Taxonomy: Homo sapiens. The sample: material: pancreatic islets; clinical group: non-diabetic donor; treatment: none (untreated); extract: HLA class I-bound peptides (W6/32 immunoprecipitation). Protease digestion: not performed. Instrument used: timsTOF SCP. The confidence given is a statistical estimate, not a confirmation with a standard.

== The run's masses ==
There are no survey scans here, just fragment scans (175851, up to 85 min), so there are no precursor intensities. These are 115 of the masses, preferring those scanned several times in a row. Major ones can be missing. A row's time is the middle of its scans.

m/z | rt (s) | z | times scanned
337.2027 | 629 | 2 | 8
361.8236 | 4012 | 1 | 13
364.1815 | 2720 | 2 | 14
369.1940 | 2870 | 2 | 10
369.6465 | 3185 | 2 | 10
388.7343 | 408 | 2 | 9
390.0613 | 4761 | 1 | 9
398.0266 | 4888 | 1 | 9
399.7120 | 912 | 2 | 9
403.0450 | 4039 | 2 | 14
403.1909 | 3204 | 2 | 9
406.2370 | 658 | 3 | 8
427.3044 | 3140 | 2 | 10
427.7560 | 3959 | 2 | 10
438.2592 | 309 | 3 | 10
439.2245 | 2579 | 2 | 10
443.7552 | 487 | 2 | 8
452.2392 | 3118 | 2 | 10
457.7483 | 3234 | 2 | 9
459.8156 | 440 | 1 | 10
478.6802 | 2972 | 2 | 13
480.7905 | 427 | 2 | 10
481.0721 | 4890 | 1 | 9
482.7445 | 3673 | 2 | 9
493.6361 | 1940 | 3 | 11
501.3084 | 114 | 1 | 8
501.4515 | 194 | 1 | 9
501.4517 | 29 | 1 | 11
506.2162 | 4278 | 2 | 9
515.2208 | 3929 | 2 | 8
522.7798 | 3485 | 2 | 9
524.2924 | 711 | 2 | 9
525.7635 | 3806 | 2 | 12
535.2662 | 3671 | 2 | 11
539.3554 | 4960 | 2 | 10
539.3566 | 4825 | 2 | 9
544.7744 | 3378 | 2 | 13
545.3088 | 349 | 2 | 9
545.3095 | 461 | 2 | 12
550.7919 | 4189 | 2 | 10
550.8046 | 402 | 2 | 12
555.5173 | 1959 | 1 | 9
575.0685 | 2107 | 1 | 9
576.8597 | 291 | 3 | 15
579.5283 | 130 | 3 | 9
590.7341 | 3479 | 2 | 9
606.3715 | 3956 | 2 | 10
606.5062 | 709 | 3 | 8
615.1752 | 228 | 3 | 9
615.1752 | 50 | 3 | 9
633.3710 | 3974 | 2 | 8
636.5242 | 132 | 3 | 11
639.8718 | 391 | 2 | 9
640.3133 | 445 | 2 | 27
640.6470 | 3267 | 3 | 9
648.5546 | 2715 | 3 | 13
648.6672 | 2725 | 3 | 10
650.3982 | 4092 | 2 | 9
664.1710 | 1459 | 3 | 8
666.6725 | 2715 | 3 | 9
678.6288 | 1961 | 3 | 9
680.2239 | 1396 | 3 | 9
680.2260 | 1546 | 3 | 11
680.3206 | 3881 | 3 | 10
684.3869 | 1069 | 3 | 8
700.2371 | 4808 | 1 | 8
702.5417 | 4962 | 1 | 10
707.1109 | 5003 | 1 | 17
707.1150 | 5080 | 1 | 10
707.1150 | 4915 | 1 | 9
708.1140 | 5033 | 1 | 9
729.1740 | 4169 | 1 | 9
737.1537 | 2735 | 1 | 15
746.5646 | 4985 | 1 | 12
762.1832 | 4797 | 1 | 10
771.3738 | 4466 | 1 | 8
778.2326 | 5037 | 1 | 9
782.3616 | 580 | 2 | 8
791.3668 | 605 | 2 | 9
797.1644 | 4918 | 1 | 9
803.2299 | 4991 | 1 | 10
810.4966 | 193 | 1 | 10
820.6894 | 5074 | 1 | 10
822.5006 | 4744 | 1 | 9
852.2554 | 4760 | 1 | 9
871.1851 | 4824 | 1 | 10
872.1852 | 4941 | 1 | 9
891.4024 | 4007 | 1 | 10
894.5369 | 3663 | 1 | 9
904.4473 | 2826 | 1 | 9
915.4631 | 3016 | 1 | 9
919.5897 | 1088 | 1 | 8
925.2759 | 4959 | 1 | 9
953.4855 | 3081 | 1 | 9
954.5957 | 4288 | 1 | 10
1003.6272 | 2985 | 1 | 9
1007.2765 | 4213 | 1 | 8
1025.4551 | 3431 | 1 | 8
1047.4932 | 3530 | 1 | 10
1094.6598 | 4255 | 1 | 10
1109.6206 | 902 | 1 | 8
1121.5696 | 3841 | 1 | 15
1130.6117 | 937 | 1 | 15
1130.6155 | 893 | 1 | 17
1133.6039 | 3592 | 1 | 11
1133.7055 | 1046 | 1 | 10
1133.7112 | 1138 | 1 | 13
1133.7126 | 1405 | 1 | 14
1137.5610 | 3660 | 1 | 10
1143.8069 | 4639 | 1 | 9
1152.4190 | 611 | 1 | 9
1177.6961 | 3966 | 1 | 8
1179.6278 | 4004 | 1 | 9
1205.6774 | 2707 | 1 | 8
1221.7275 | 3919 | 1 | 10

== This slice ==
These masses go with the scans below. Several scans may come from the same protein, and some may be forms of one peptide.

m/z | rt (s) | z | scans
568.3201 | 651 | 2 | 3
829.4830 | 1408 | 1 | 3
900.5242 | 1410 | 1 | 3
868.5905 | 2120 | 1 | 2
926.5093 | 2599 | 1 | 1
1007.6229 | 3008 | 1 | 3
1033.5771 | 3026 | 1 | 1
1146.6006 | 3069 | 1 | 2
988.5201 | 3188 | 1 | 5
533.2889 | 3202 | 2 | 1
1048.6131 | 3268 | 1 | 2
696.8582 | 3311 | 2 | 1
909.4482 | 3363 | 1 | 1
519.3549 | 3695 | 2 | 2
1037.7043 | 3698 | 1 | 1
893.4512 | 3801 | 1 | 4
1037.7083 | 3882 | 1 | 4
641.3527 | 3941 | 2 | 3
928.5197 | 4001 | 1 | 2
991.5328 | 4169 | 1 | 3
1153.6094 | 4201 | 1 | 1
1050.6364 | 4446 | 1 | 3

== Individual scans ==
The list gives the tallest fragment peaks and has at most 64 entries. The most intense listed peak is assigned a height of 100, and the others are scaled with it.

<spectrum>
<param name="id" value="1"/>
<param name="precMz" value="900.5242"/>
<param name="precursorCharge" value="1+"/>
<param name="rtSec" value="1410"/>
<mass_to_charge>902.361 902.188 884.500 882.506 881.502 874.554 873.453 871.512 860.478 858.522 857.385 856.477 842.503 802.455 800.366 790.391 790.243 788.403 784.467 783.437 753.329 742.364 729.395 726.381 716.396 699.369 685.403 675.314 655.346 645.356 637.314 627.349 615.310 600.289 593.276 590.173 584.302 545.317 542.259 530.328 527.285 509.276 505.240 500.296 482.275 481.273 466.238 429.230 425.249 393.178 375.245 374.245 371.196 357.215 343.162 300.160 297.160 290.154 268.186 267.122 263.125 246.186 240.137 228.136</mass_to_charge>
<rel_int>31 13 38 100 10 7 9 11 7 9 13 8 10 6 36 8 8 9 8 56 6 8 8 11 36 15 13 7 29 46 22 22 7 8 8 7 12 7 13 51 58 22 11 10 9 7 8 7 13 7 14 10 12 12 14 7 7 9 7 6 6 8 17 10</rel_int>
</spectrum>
Peak annotations: y(2) 246.186; y(3) 374.245; y(5) 530.328; y(6) 645.356; y(7) 716.396; b(4) 371.196; b(6) 527.285; b(7) 655.346; b(8) 783.437; y(6)-H2O 627.349; y(7)-NH3 699.369; b(6)-H2O 509.276; precursor-H2O 882.506; int(VQ) 228.136; int(LAD) 300.160; int(ADGV) 343.162
Top hit: ALADGVQKV
Confidence in the match: 99%

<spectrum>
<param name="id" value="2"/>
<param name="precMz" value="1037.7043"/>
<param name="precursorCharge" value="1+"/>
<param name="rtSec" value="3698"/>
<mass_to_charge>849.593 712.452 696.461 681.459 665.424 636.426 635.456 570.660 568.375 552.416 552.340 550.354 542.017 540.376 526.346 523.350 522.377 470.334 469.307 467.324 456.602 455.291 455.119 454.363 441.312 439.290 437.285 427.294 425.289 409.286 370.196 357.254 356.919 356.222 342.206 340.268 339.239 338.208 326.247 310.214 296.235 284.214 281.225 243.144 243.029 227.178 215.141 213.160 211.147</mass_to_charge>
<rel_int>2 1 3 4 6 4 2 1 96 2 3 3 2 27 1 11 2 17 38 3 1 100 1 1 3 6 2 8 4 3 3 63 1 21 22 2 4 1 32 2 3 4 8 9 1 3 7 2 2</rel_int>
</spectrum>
Peak annotations: y(3) 357.254; y(4) 470.334; y(6) 712.452; b(2) 213.160; b(3) 326.247; b(4) 455.291; b(5) 568.375; b(6) 681.459; y(3)-H2O 339.239; b(4)-H2O 437.285; b(5)-H2O 550.354; a(4) 427.294; a(5) 540.376; int(IP) 211.147; int(LI) 227.178; int(LEL-H2O) 338.208; int(VLE) 342.206; int(LEL) 356.222; int(LELI) 469.307
Top hit: IVLELIPLK
Confidence in the match: 99%

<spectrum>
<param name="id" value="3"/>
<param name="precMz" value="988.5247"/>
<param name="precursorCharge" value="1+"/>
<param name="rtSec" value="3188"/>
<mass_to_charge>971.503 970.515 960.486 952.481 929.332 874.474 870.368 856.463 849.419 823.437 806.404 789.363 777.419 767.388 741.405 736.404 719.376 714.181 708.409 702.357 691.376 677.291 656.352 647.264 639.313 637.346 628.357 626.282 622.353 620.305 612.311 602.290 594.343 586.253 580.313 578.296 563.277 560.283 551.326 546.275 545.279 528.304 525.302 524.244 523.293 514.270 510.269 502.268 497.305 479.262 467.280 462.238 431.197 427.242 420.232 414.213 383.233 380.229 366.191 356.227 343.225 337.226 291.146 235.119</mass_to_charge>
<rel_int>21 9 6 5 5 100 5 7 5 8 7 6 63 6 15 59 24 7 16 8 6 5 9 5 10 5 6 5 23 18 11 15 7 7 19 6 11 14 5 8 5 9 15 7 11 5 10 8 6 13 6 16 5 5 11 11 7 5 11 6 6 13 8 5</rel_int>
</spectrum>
Peak annotations: y(8) 777.419; y(9) 874.474; b(5) 479.262; b(6) 580.313; b(8) 736.404; b(9) 823.437; y(9)-H2O 856.463; b(5)-NH3 462.238; b(7)-NH3 620.305; b(8)-NH3 719.376; b(9)-NH3 806.404; a(8) 708.409; precursor-H2O 970.515; int(PPGLTG) 523.293; int(PGLTGV) 525.302
Top hit: NPPGLTGVSF
Confidence in the match: 99%

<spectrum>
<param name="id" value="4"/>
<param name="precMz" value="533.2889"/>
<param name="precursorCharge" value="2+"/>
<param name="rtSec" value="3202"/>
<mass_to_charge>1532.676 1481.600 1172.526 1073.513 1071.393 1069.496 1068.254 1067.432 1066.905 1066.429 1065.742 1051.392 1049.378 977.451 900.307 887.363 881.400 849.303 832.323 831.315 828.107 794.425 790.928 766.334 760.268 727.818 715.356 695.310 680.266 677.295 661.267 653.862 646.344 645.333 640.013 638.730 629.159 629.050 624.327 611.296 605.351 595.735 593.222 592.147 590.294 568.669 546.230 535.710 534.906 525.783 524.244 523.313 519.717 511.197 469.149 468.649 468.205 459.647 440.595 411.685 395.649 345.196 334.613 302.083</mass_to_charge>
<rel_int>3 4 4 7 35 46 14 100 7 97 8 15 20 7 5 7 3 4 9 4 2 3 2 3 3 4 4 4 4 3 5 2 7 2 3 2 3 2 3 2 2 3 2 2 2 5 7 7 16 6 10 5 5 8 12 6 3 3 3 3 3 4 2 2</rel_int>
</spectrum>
Peak annotations: none
Top hit: none found

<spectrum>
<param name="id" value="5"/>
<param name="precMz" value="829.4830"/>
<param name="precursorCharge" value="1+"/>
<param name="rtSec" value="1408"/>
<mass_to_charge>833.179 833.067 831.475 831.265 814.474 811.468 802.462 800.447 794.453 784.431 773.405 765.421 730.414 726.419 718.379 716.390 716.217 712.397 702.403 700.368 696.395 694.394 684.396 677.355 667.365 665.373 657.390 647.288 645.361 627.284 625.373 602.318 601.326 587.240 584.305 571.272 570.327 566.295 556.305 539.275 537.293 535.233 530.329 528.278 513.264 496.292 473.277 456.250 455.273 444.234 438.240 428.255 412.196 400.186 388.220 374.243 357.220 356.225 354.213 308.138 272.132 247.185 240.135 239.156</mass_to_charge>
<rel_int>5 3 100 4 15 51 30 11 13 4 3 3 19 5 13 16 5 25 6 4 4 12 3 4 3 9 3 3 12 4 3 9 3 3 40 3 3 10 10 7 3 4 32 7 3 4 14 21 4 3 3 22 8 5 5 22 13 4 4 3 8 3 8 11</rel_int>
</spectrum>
Against scan 1, the neutral mass is about 71.04 Da lighter. Recurring here: that scan's y(3), y(5), y(6) and y(7). Shifted by that mass: that scan's b(6) to 456.250 (b(5) here), b(7) to 584.305 (b(6) here), b(8) to 712.397 (b(7) here).
Peak annotations: y(3) 374.243; y(5) 530.329; y(6) 645.361; y(7) 716.390; b(5) 456.250; b(6) 584.305; b(7) 712.397; y(3)-H2O 356.225; b(5)-H2O 438.240; b(6)-H2O 566.295; b(7)-H2O 694.394; a(5) 428.255; a(6) 556.305; a(7) 684.396; precursor-H2O 811.468; int(DGVQ) 400.186
Top hit: LADGVQKV
Confidence in the match: 99%

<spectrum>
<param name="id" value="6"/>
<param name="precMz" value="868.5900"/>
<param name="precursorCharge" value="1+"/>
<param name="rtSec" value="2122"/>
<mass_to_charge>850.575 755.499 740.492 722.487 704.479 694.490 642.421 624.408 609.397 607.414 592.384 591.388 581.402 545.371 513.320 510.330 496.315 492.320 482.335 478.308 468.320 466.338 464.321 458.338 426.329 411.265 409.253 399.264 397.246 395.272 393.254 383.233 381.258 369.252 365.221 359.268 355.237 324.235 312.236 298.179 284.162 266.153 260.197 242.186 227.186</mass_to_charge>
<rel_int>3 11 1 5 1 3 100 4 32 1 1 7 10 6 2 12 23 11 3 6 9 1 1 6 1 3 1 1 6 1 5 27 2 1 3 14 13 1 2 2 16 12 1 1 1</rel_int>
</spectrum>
Peak annotations: y(2) 260.197; y(3) 359.268; y(4) 458.338; y(5) 545.371; y(6) 642.421; y(7) 755.499; b(3) 324.235; b(4) 411.265; b(5) 510.330; b(6) 609.397; b(7) 722.487; y(2)-H2O 242.186; y(6)-H2O 624.408; b(4)-H2O 393.254; b(5)-H2O 492.320; b(6)-H2O 591.388; b(7)-H2O 704.479; a(5) 482.335; a(6) 581.402; a(7) 694.490; precursor-H2O 850.575; int(PSV-H2O) 266.153; int(PSV) 284.162; int(LPS) 298.179; int(VVL) 312.236; int(PSVV) 383.233; int(LPSV) 397.246; int(SVVL) 399.264; int(PSVVL) 496.315; b(6)-H2O iso1 592.384
Top hit: LLPSVVLK
Confidence in the match: 99%

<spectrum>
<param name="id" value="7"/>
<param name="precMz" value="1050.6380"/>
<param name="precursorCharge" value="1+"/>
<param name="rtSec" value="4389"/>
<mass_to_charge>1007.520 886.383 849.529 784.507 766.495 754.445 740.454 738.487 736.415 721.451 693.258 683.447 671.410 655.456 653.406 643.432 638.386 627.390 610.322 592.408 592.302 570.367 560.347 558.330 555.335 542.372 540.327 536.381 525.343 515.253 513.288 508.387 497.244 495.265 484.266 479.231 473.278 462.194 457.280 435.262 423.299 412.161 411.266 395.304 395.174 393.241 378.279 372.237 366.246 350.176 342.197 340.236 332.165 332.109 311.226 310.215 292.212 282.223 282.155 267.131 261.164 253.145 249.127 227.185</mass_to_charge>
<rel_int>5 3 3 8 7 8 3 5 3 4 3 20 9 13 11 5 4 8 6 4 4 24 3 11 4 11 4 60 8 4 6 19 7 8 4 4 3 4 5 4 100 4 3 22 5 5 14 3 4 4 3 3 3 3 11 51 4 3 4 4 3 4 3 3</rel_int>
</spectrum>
Peak annotations: y(2) 267.131; y(4) 515.253; b(3) 310.215; b(4) 423.299; b(5) 536.381; b(6) 683.447; b(7) 784.507; y(2)-H2O 249.127; y(3)-H2O 350.176; y(4)-H2O 497.244; y(5)-H2O 610.322; b(7)-H2O 766.495; a(3) 282.223; a(4) 395.304; a(5) 508.387; a(6) 655.456; int(IF) 261.164; int(PVIIF) 570.367; int(PVIIFT) 671.410
Top hit: LPVIIFTTF
Confidence in the match: 99%

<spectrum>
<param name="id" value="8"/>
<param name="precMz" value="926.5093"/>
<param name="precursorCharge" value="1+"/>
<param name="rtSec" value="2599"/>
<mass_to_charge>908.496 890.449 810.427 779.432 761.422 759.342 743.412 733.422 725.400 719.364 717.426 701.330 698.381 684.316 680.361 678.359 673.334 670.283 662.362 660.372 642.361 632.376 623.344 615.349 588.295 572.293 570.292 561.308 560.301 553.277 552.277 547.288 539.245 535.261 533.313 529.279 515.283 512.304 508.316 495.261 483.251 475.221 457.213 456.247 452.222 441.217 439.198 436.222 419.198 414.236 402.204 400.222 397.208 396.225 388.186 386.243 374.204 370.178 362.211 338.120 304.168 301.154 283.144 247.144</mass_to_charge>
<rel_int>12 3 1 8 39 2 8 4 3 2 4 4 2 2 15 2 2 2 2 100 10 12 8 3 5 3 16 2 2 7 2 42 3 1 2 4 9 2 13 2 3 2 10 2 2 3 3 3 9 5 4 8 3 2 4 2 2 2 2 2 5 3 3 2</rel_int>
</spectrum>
Peak annotations: y(4) 508.316; y(5) 623.344; y(6) 680.361; y(7) 779.432; b(2) 247.144; b(3) 304.168; b(4) 419.198; b(5) 547.288; b(6) 660.372; b(7) 761.422; y(3)-H2O 362.211; y(6)-H2O 662.362; b(5)-H2O 529.279; b(6)-H2O 642.361; b(7)-H2O 743.412; a(6) 632.376; a(7) 733.422; precursor-H2O 908.496; int(VGDK) 400.222; int(GDKI) 414.236
Top hit: FVGDKITF
Confidence in the match: 99%
Another precursor seems to contribute: SVNSSIMGM (1+), giving b(3) 301.154; y(3) 338.120; b(4) 388.186; b(5) 475.221; b(6) 588.295

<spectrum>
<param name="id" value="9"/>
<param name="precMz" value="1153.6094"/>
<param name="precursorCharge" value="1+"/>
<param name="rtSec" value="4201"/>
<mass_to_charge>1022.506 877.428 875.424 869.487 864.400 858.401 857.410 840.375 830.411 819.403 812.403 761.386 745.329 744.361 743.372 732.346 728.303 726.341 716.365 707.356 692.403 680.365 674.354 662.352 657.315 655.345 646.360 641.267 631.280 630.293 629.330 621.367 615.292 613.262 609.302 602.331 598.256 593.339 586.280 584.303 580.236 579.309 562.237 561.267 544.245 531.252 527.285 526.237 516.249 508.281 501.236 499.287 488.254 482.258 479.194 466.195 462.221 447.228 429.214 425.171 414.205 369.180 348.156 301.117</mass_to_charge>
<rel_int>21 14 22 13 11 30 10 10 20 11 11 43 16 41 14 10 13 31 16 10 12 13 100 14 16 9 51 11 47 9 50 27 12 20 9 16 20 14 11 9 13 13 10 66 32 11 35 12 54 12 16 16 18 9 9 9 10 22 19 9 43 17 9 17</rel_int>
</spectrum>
Peak annotations: y(5) 593.339; y(6) 707.356; b(4) 447.228; b(5) 561.267; b(6) 674.354; b(7) 761.386; b(8) 875.424; b(9) 1022.506; y(7)-NH3 819.403; b(5)-NH3 544.245; b(6)-NH3 657.315; b(7)-H2O 743.372; b(7)-NH3 744.361; b(8)-H2O 857.410; b(8)-NH3 858.401; a(6) 646.360; int(GEN) 301.117; int(LGEN) 414.205; int(NISN) 429.214
Top hit: FLGENISNFL
Confidence in the match: 95%

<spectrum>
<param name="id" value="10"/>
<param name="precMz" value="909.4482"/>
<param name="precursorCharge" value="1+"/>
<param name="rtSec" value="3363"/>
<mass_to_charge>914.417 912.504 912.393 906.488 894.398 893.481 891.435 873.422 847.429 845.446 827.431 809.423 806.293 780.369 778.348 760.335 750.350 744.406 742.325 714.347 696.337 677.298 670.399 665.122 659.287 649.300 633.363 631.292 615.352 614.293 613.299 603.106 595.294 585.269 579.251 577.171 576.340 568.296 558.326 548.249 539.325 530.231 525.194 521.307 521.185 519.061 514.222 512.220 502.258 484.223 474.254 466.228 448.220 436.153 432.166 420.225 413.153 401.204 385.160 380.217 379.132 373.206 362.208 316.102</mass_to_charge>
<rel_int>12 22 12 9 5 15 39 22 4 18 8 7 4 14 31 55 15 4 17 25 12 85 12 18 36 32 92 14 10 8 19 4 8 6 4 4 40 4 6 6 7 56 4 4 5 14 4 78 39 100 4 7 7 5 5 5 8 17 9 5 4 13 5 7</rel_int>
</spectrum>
Peak annotations: y(3) 380.217; y(5) 576.340; y(6) 633.363; b(5) 530.231; b(6) 677.298; b(7) 778.348; y(3)-H2O 362.208; y(5)-H2O 558.326; y(6)-H2O 615.352; b(4)-H2O 413.153; b(5)-CH4SO 466.228; b(5)-H2O 512.220; b(6)-CH4SO 613.299; b(6)-H2O 659.287; b(7)-CH4SO 714.347; b(7)-H2O 760.335; a(6) 649.300; a(7) 750.350; precursor-CH4SO 845.446; precursor-H2O 891.435; b(6)-CH4SO iso1 614.293
Top hit: EM(ox)GPVFTL
Confidence in the match: 99%

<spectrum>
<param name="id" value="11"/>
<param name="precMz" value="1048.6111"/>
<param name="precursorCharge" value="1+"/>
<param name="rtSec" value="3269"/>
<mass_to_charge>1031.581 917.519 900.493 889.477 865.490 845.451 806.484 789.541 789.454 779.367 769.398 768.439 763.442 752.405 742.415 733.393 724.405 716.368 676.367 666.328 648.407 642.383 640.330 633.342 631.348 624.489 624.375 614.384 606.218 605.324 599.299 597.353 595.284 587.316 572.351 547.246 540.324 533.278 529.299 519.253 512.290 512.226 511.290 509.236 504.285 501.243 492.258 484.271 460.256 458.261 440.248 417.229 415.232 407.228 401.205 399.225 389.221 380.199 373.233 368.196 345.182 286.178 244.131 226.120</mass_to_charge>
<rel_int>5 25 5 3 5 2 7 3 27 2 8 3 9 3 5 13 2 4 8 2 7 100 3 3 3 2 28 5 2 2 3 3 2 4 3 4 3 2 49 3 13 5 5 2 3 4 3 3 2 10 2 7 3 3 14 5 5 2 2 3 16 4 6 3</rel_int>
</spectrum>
Peak annotations: y(3) 407.228; y(5) 648.407; y(6) 763.442; b(3) 286.178; b(4) 401.205; b(5) 529.299; b(6) 642.383; b(7) 789.454; b(8) 917.519; y(3)-H2O 389.221; b(5)-H2O 511.290; b(6)-H2O 624.375; b(8)-NH3 900.493; a(6) 614.384; precursor-NH3 1031.581; int(DK) 244.131; int(TDK) 345.182; int(ITDK) 458.261; int(DKIF) 504.285
Top hit: AITDKIFQI
Confidence in the match: 99%

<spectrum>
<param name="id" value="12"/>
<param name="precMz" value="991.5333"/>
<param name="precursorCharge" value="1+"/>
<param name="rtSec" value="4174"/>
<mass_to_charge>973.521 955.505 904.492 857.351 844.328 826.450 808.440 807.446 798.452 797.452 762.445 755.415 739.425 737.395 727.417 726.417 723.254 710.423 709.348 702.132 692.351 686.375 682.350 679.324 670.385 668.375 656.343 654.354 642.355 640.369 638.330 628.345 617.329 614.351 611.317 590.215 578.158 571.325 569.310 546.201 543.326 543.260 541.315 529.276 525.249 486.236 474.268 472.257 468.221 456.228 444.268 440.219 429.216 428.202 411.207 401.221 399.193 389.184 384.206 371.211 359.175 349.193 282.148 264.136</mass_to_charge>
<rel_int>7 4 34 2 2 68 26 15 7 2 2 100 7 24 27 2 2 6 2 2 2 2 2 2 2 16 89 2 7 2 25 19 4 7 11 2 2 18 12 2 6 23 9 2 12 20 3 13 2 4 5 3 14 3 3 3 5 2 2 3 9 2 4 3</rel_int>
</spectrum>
Peak annotations: y(8) 807.446; y(9) 904.492; b(3) 282.148; b(4) 429.216; b(5) 486.236; b(6) 543.260; b(7) 656.343; b(8) 755.415; b(9) 826.450; b(5)-H2O 468.221; b(6)-H2O 525.249; b(7)-H2O 638.330; b(8)-H2O 737.395; b(9)-H2O 808.440; a(4) 401.221; a(7) 628.345; a(8) 727.417; a(9) 798.452; precursor-H2O 973.521; int(PFGG) 359.175; int(PPFGG) 456.228; int(PFGGL) 472.257; int(PPFGGL) 569.310; int(PFGGLV) 571.325
Top hit: SPPFGGLVAF
Confidence in the match: 99%

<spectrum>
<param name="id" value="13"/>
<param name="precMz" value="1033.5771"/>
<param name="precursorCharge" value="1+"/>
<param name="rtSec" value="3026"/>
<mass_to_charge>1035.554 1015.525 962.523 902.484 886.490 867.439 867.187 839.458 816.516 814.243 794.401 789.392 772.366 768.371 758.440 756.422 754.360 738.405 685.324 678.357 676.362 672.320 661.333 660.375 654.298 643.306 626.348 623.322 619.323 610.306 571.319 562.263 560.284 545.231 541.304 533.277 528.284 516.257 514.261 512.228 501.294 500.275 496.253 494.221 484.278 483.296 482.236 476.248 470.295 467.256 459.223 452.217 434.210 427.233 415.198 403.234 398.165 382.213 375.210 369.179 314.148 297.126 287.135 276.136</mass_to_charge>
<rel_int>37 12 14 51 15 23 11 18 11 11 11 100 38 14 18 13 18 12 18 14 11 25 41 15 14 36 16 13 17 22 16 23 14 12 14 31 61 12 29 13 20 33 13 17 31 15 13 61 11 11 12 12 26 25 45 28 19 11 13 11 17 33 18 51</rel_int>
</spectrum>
Peak annotations: y(4) 501.294; y(7) 758.440; y(8) 886.490; b(2) 276.136; b(3) 375.210; b(4) 476.248; b(5) 533.277; b(6) 661.333; b(7) 789.392; b(8) 902.484; y(4)-H2O 483.296; y(4)-NH3 484.278; y(5)-NH3 541.304; b(4)-NH3 459.223; b(5)-NH3 516.257; b(6)-H2O 643.306; b(7)-NH3 772.366; precursor-H2O 1015.525; int(TGQ) 287.135; int(GQQ) 314.148; int(TGQQ) 415.198; int(GQQI) 427.233
Top hit: FQVTGQQII
Confidence in the match: 99%

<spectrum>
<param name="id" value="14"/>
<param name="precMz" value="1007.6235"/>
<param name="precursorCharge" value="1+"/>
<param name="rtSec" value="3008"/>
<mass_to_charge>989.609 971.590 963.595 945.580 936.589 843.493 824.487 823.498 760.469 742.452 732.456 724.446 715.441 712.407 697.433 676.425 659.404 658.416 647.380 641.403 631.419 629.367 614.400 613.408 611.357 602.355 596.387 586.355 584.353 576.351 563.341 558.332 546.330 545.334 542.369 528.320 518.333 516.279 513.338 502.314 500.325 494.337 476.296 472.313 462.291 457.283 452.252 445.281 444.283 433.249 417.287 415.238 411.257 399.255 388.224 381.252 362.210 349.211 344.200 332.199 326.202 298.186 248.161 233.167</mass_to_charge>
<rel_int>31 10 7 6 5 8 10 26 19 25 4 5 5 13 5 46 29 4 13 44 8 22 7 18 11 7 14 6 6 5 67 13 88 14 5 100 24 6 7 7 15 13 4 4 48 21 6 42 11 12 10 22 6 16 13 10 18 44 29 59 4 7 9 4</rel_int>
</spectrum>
Peak annotations: y(2) 248.161; y(3) 349.211; y(4) 462.291; y(5) 563.341; y(6) 676.425; y(7) 823.498; y(8) 936.589; b(3) 332.199; b(4) 445.281; b(5) 546.330; b(6) 659.404; b(7) 760.469; y(4)-H2O 444.283; y(5)-H2O 545.334; y(6)-H2O 658.416; b(5)-H2O 528.320; b(6)-H2O 641.403; b(7)-H2O 742.452; b(8)-H2O 843.493; a(4) 417.287; a(5) 518.333; a(6) 631.419; precursor-H2O 989.609; int(FLT-H2O) 344.200; int(FLT) 362.210
Top hit: ALFLTLTTK
Confidence in the match: 99%

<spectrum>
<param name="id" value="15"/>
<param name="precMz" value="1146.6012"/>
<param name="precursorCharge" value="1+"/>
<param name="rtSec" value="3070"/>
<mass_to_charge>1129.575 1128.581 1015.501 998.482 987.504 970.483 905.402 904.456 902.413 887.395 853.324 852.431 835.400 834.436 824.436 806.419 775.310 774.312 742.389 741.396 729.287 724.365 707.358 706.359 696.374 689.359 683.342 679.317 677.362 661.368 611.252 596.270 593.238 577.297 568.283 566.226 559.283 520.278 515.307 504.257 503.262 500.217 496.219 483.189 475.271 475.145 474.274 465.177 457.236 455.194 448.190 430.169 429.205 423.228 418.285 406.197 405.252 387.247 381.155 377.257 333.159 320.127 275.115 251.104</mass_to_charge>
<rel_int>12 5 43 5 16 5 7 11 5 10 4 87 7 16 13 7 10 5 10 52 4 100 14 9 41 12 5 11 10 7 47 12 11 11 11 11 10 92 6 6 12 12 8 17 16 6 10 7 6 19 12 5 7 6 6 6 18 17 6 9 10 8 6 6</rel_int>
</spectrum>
Peak annotations: y(3) 423.228; y(7) 905.402; b(3) 405.252; b(4) 520.278; b(5) 577.297; b(6) 724.365; b(7) 852.431; b(8) 1015.501; y(7)-H2O 887.395; b(4)-NH3 503.262; b(5)-H2O 559.283; b(6)-H2O 706.359; b(6)-NH3 707.358; b(7)-H2O 834.436; b(7)-NH3 835.400; b(8)-NH3 998.482; a(3) 377.257; a(6) 696.374; a(7) 824.436; a(8) 987.504; precursor-H2O 1128.581; precursor-NH3 1129.575; int(DGF) 320.127; int(GFQ) 333.159; int(DGFQ) 448.190; int(YDGF) 483.189; int(GFQY) 496.219; b(4)-NH3 iso1 504.257
Top hit: KLYDGFQYL
Confidence in the match: 99%

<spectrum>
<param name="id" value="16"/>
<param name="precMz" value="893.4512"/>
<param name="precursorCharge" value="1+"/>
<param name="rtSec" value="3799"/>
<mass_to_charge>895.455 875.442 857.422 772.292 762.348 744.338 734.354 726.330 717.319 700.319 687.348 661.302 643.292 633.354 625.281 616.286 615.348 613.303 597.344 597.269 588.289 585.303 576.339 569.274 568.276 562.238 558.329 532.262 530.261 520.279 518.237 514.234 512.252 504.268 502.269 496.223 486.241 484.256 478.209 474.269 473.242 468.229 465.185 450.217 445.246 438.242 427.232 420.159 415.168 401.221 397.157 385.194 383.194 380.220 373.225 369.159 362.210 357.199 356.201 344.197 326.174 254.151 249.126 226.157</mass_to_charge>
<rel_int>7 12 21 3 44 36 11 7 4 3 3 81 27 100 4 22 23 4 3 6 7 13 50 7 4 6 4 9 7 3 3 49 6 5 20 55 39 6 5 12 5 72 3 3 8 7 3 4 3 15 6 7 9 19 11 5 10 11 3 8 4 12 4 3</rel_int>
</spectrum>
Against scan 10, this peptide measures about 16.00 Da lighter. Recurring here: scan 10's y(3), y(5) and y(6). Shifted by that mass: that scan's b(5) to 514.234, b(6) to 661.302, b(7) to 762.348.
Peak annotations: y(3) 380.220; y(5) 576.339; y(6) 633.354; b(4) 415.168; b(5) 514.234; b(6) 661.302; b(7) 762.348; y(3)-H2O 362.210; y(5)-H2O 558.329; y(6)-H2O 615.348; b(4)-H2O 397.157; b(5)-H2O 496.223; b(6)-H2O 643.292; b(7)-H2O 744.338; a(5) 486.241; a(7) 734.354; precursor-H2O 875.442; int(FT) 249.126; int(GPV) 254.151; int(PVF) 344.197; int(MGPV) 385.194; int(GPVF) 401.221; int(PVFT) 445.246
Top hit: EMGPVFTL
Confidence in the match: 99%

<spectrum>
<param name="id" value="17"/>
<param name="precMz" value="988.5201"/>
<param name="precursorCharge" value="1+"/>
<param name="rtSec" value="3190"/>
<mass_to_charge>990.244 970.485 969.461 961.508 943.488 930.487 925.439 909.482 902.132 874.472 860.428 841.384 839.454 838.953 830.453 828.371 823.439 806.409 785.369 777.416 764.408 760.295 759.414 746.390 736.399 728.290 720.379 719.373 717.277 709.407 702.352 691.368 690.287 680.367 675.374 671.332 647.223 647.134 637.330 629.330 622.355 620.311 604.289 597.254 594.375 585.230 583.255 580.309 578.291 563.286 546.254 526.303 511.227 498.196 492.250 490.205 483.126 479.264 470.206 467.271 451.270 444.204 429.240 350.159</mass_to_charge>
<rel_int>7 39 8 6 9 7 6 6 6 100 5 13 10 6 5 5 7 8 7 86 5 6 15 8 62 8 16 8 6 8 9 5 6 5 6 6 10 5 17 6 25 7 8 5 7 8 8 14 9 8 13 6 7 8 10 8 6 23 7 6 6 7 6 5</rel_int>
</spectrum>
The same precursor as scan 3 and at about the same time. The peaks in common include scan 3's b(5), b(6), b(8), b(9), y(8) and y(9).
Peak annotations: y(7) 680.367; y(8) 777.416; y(9) 874.472; b(5) 479.264; b(6) 580.309; b(7) 637.330; b(8) 736.399; b(9) 823.439; y(5)-H2O 492.250; y(8)-H2O 759.414; b(6)-NH3 563.286; b(7)-NH3 620.311; b(8)-NH3 719.373; b(9)-NH3 806.409; a(5) 451.270; precursor-H2O 970.485
Top hit: NPPGLTGVSF
Confidence in the match: 99%

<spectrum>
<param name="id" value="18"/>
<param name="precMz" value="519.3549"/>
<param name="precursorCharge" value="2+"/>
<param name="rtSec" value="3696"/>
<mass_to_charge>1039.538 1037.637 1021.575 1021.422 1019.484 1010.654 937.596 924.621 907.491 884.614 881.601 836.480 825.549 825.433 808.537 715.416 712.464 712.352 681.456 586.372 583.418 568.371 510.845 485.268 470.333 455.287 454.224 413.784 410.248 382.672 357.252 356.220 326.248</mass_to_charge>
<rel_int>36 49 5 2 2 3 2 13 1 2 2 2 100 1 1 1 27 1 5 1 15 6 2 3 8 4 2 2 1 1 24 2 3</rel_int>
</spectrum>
Same neutral mass as scan 2, at another charge and at about the same time. Shared peaks include that scan's b(3), b(4), b(5), b(6), y(3), y(4) and y(6).
Peak annotations: y(3) 357.252; y(4) 470.333; y(5) 583.418; y(6) 712.464; y(7) 825.549; y(8) 924.621; b(3) 326.248; b(4) 455.287; b(5) 568.371; b(6) 681.456; precursor-NH3²⁺ 510.845; int(LEL) 356.220
Top hit: IVLELIPLK
Confidence in the match: 99%

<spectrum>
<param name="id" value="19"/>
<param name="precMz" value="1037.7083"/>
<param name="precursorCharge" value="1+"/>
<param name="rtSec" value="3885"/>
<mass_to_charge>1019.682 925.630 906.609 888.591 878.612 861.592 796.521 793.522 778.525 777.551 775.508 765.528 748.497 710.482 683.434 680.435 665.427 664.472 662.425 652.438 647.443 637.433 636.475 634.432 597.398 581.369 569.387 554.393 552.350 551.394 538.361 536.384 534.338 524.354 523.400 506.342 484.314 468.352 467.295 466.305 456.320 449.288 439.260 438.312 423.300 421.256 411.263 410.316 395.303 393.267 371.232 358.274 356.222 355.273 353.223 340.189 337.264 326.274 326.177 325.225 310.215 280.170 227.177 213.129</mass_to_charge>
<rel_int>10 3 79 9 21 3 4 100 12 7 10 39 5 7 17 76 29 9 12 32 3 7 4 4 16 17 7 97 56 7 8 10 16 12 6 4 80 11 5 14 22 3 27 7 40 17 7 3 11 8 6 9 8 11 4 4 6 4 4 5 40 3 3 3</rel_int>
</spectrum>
Peak annotations: y(3) 358.274; y(5) 554.393; y(6) 683.434; y(7) 796.521; b(3) 355.273; b(4) 484.314; b(5) 581.369; b(6) 680.435; b(7) 793.522; b(8) 906.609; y(2)-H2O 227.177; y(6)-H2O 665.427; b(4)-H2O 466.305; b(4)-NH3 467.295; b(6)-H2O 662.425; b(7)-H2O 775.508; b(8)-H2O 888.591; a(4) 456.320; a(6) 652.438; a(7) 765.528; a(8) 878.612; precursor-H2O 1019.682; int(PVL) 310.215; int(EPV) 326.177; int(LEP) 340.189; int(LLE) 356.222; int(PVLL) 423.300; int(LEPV) 439.260
Top hit: KLLEPVLLL
Confidence in the match: 99%

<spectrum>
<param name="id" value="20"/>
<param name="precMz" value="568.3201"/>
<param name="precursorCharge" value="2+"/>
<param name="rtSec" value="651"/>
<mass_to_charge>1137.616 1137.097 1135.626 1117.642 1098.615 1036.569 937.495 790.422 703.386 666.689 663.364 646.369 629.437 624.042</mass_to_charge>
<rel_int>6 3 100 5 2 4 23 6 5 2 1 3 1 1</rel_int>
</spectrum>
Peak annotations: y(7) 646.369; y(8) 703.386; y(10) 937.495; y(11) 1036.569; b(8) 790.422; precursor 1135.626
Top hit: VVFSGSGRAAGK
Confidence in the match: 90%

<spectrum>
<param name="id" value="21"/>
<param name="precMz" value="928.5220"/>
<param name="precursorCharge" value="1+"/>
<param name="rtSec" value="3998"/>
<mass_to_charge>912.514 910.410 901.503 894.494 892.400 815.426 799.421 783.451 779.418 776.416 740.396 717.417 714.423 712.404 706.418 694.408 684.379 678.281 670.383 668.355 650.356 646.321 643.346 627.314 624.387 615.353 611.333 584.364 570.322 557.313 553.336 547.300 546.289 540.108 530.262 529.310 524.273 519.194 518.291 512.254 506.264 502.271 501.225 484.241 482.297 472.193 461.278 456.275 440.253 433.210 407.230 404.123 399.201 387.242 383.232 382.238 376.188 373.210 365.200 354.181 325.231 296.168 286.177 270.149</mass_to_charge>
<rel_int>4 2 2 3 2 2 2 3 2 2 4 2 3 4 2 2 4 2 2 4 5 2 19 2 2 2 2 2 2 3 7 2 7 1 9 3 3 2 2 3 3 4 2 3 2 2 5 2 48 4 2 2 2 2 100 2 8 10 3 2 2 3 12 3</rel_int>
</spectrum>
Peak annotations: y(3) 286.177; y(4) 383.232; y(5) 440.253; y(6) 553.336; y(7) 668.355; b(3) 376.188; b(5) 546.289; b(6) 643.346; b(7) 740.396; y(7)-H2O 650.356; b(8)-H2O 779.418; a(5) 518.291; a(6) 615.353; a(7) 712.404; b(5) iso1 547.300
Top hit: FLDLGPPGI
Confidence in the match: 99%

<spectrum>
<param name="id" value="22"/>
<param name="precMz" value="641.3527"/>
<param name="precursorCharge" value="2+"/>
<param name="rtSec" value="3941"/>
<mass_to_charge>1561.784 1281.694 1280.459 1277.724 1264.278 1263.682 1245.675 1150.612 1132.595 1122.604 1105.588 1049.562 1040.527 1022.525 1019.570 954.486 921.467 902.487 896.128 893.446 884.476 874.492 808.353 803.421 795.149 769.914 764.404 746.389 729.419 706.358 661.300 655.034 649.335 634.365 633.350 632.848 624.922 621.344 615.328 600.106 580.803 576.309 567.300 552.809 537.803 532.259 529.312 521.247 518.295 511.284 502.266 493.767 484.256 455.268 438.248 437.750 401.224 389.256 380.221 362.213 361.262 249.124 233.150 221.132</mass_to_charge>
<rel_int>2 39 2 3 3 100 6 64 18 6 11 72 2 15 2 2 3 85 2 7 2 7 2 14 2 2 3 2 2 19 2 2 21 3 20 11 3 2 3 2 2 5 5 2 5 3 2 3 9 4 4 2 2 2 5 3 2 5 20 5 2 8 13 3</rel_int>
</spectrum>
Against scan 16, this peptide measures about 388.25 Da heavier. Recurring here: that scan's y(3) and y(6). Shifted by that mass: scan 16's b(4) to 803.421 (b(7) here), b(5) to 902.487 (b(8) here), b(6) to 1049.562 (b(9) here), b(7) to 1150.612 (b(10) here).
Peak annotations: y(2) 233.150; y(3) 380.221; y(6) 633.350; y(7) 764.404; y(8) 893.446; y(9) 1040.527; b(3) 389.256; b(4) 518.295; b(5) 649.335; b(6) 706.358; b(7) 803.421; b(8) 902.487; b(9) 1049.562; b(10) 1150.612; y(3)-H2O 362.213; y(6)-H2O 615.328; y(7)-H2O 746.389; y(9)-H2O 1022.525; b(8)-H2O 884.476; b(10)-H2O 1132.595; b(10)-NH3²⁺ 567.300; a(3) 361.262; a(5) 621.344; a(8) 874.492; a(10) 1122.604; precursor-NH3²⁺ 632.848; precursor 1281.694; int(FT-CO) 221.132; int(FT) 249.124; int(GPVF) 401.224; int(IFEM) 521.247
Top hit: KIFEMGPVFTL
Confidence in the match: 99%

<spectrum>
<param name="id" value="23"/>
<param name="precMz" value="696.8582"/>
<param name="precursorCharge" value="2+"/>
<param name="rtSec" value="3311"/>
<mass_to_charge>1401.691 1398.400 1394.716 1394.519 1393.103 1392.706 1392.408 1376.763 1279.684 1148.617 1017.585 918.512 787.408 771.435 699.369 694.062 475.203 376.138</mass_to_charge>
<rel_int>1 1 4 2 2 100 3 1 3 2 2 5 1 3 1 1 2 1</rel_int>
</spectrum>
Peak annotations: y(6) 771.435; y(7) 918.512; y(8) 1017.585; y(9) 1148.617; y(10) 1279.684; b(3) 376.138; b(4) 475.203; precursor 1392.706
Top hit: (ac)-AMMVFPREEKL
Confidence in the match: 90%

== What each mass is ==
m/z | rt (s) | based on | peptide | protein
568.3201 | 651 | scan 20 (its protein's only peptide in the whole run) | VVFSGSGRAAGK | RPP25L (rests on one peptide)
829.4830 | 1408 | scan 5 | LADGVQKV | APOL1
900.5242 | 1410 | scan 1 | ALADGVQKV | APOL1
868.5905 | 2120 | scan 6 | LLPSVVLK | HBEGF
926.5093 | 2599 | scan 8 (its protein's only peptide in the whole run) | FVGDKITF | GSTM4 (rests on one peptide)
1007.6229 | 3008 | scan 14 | ALFLTLTTK | MT-CO2
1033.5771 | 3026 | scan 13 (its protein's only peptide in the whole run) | FQVTGQQII | CTNNAL1 (rests on one peptide)
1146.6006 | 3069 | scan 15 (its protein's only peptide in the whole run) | KLYDGFQYL | PI4KB (rests on one peptide)
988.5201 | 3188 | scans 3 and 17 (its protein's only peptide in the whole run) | NPPGLTGVSF | RNF126 (rests on one peptide)
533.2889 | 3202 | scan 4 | unassigned | -
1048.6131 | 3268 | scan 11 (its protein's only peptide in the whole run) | AITDKIFQI | PGM1 (rests on one peptide)
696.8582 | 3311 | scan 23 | (ac)-AMMVFPREEKL | KLC2
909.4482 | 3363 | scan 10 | EM(ox)GPVFTL | MT-CO2
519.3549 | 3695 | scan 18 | IVLELIPLK | MT-CO2
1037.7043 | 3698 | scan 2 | IVLELIPLK | MT-CO2
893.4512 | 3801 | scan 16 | EMGPVFTL | MT-CO2
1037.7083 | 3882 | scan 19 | KLLEPVLLL | RPS16
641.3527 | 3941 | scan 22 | KIFEMGPVFTL | MT-CO2
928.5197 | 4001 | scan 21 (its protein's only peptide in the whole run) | FLDLGPPGI | RNF216 (rests on one peptide)
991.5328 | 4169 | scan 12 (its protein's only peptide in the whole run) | SPPFGGLVAF | VPS52 (rests on one peptide)
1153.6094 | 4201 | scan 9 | FLGENISNFL | APOL1
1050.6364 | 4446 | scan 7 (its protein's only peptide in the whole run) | LPVIIFTTF | ATP6V0E2 (rests on one peptide)

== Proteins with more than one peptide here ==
- Scans 1, 5 and 9: 3 peptides of Apolipoprotein L1 (APOL1, O14791). These scans cover residues 160-168 and 257-266 of its 398 residues.
- Scans 2, 10, 14, 16, 18 and 22: 4 peptides of Cytochrome c oxidase subunit 2 (MT-CO2, P00403). These scans cover residues 41-49 and 209-227 of its 227 residues.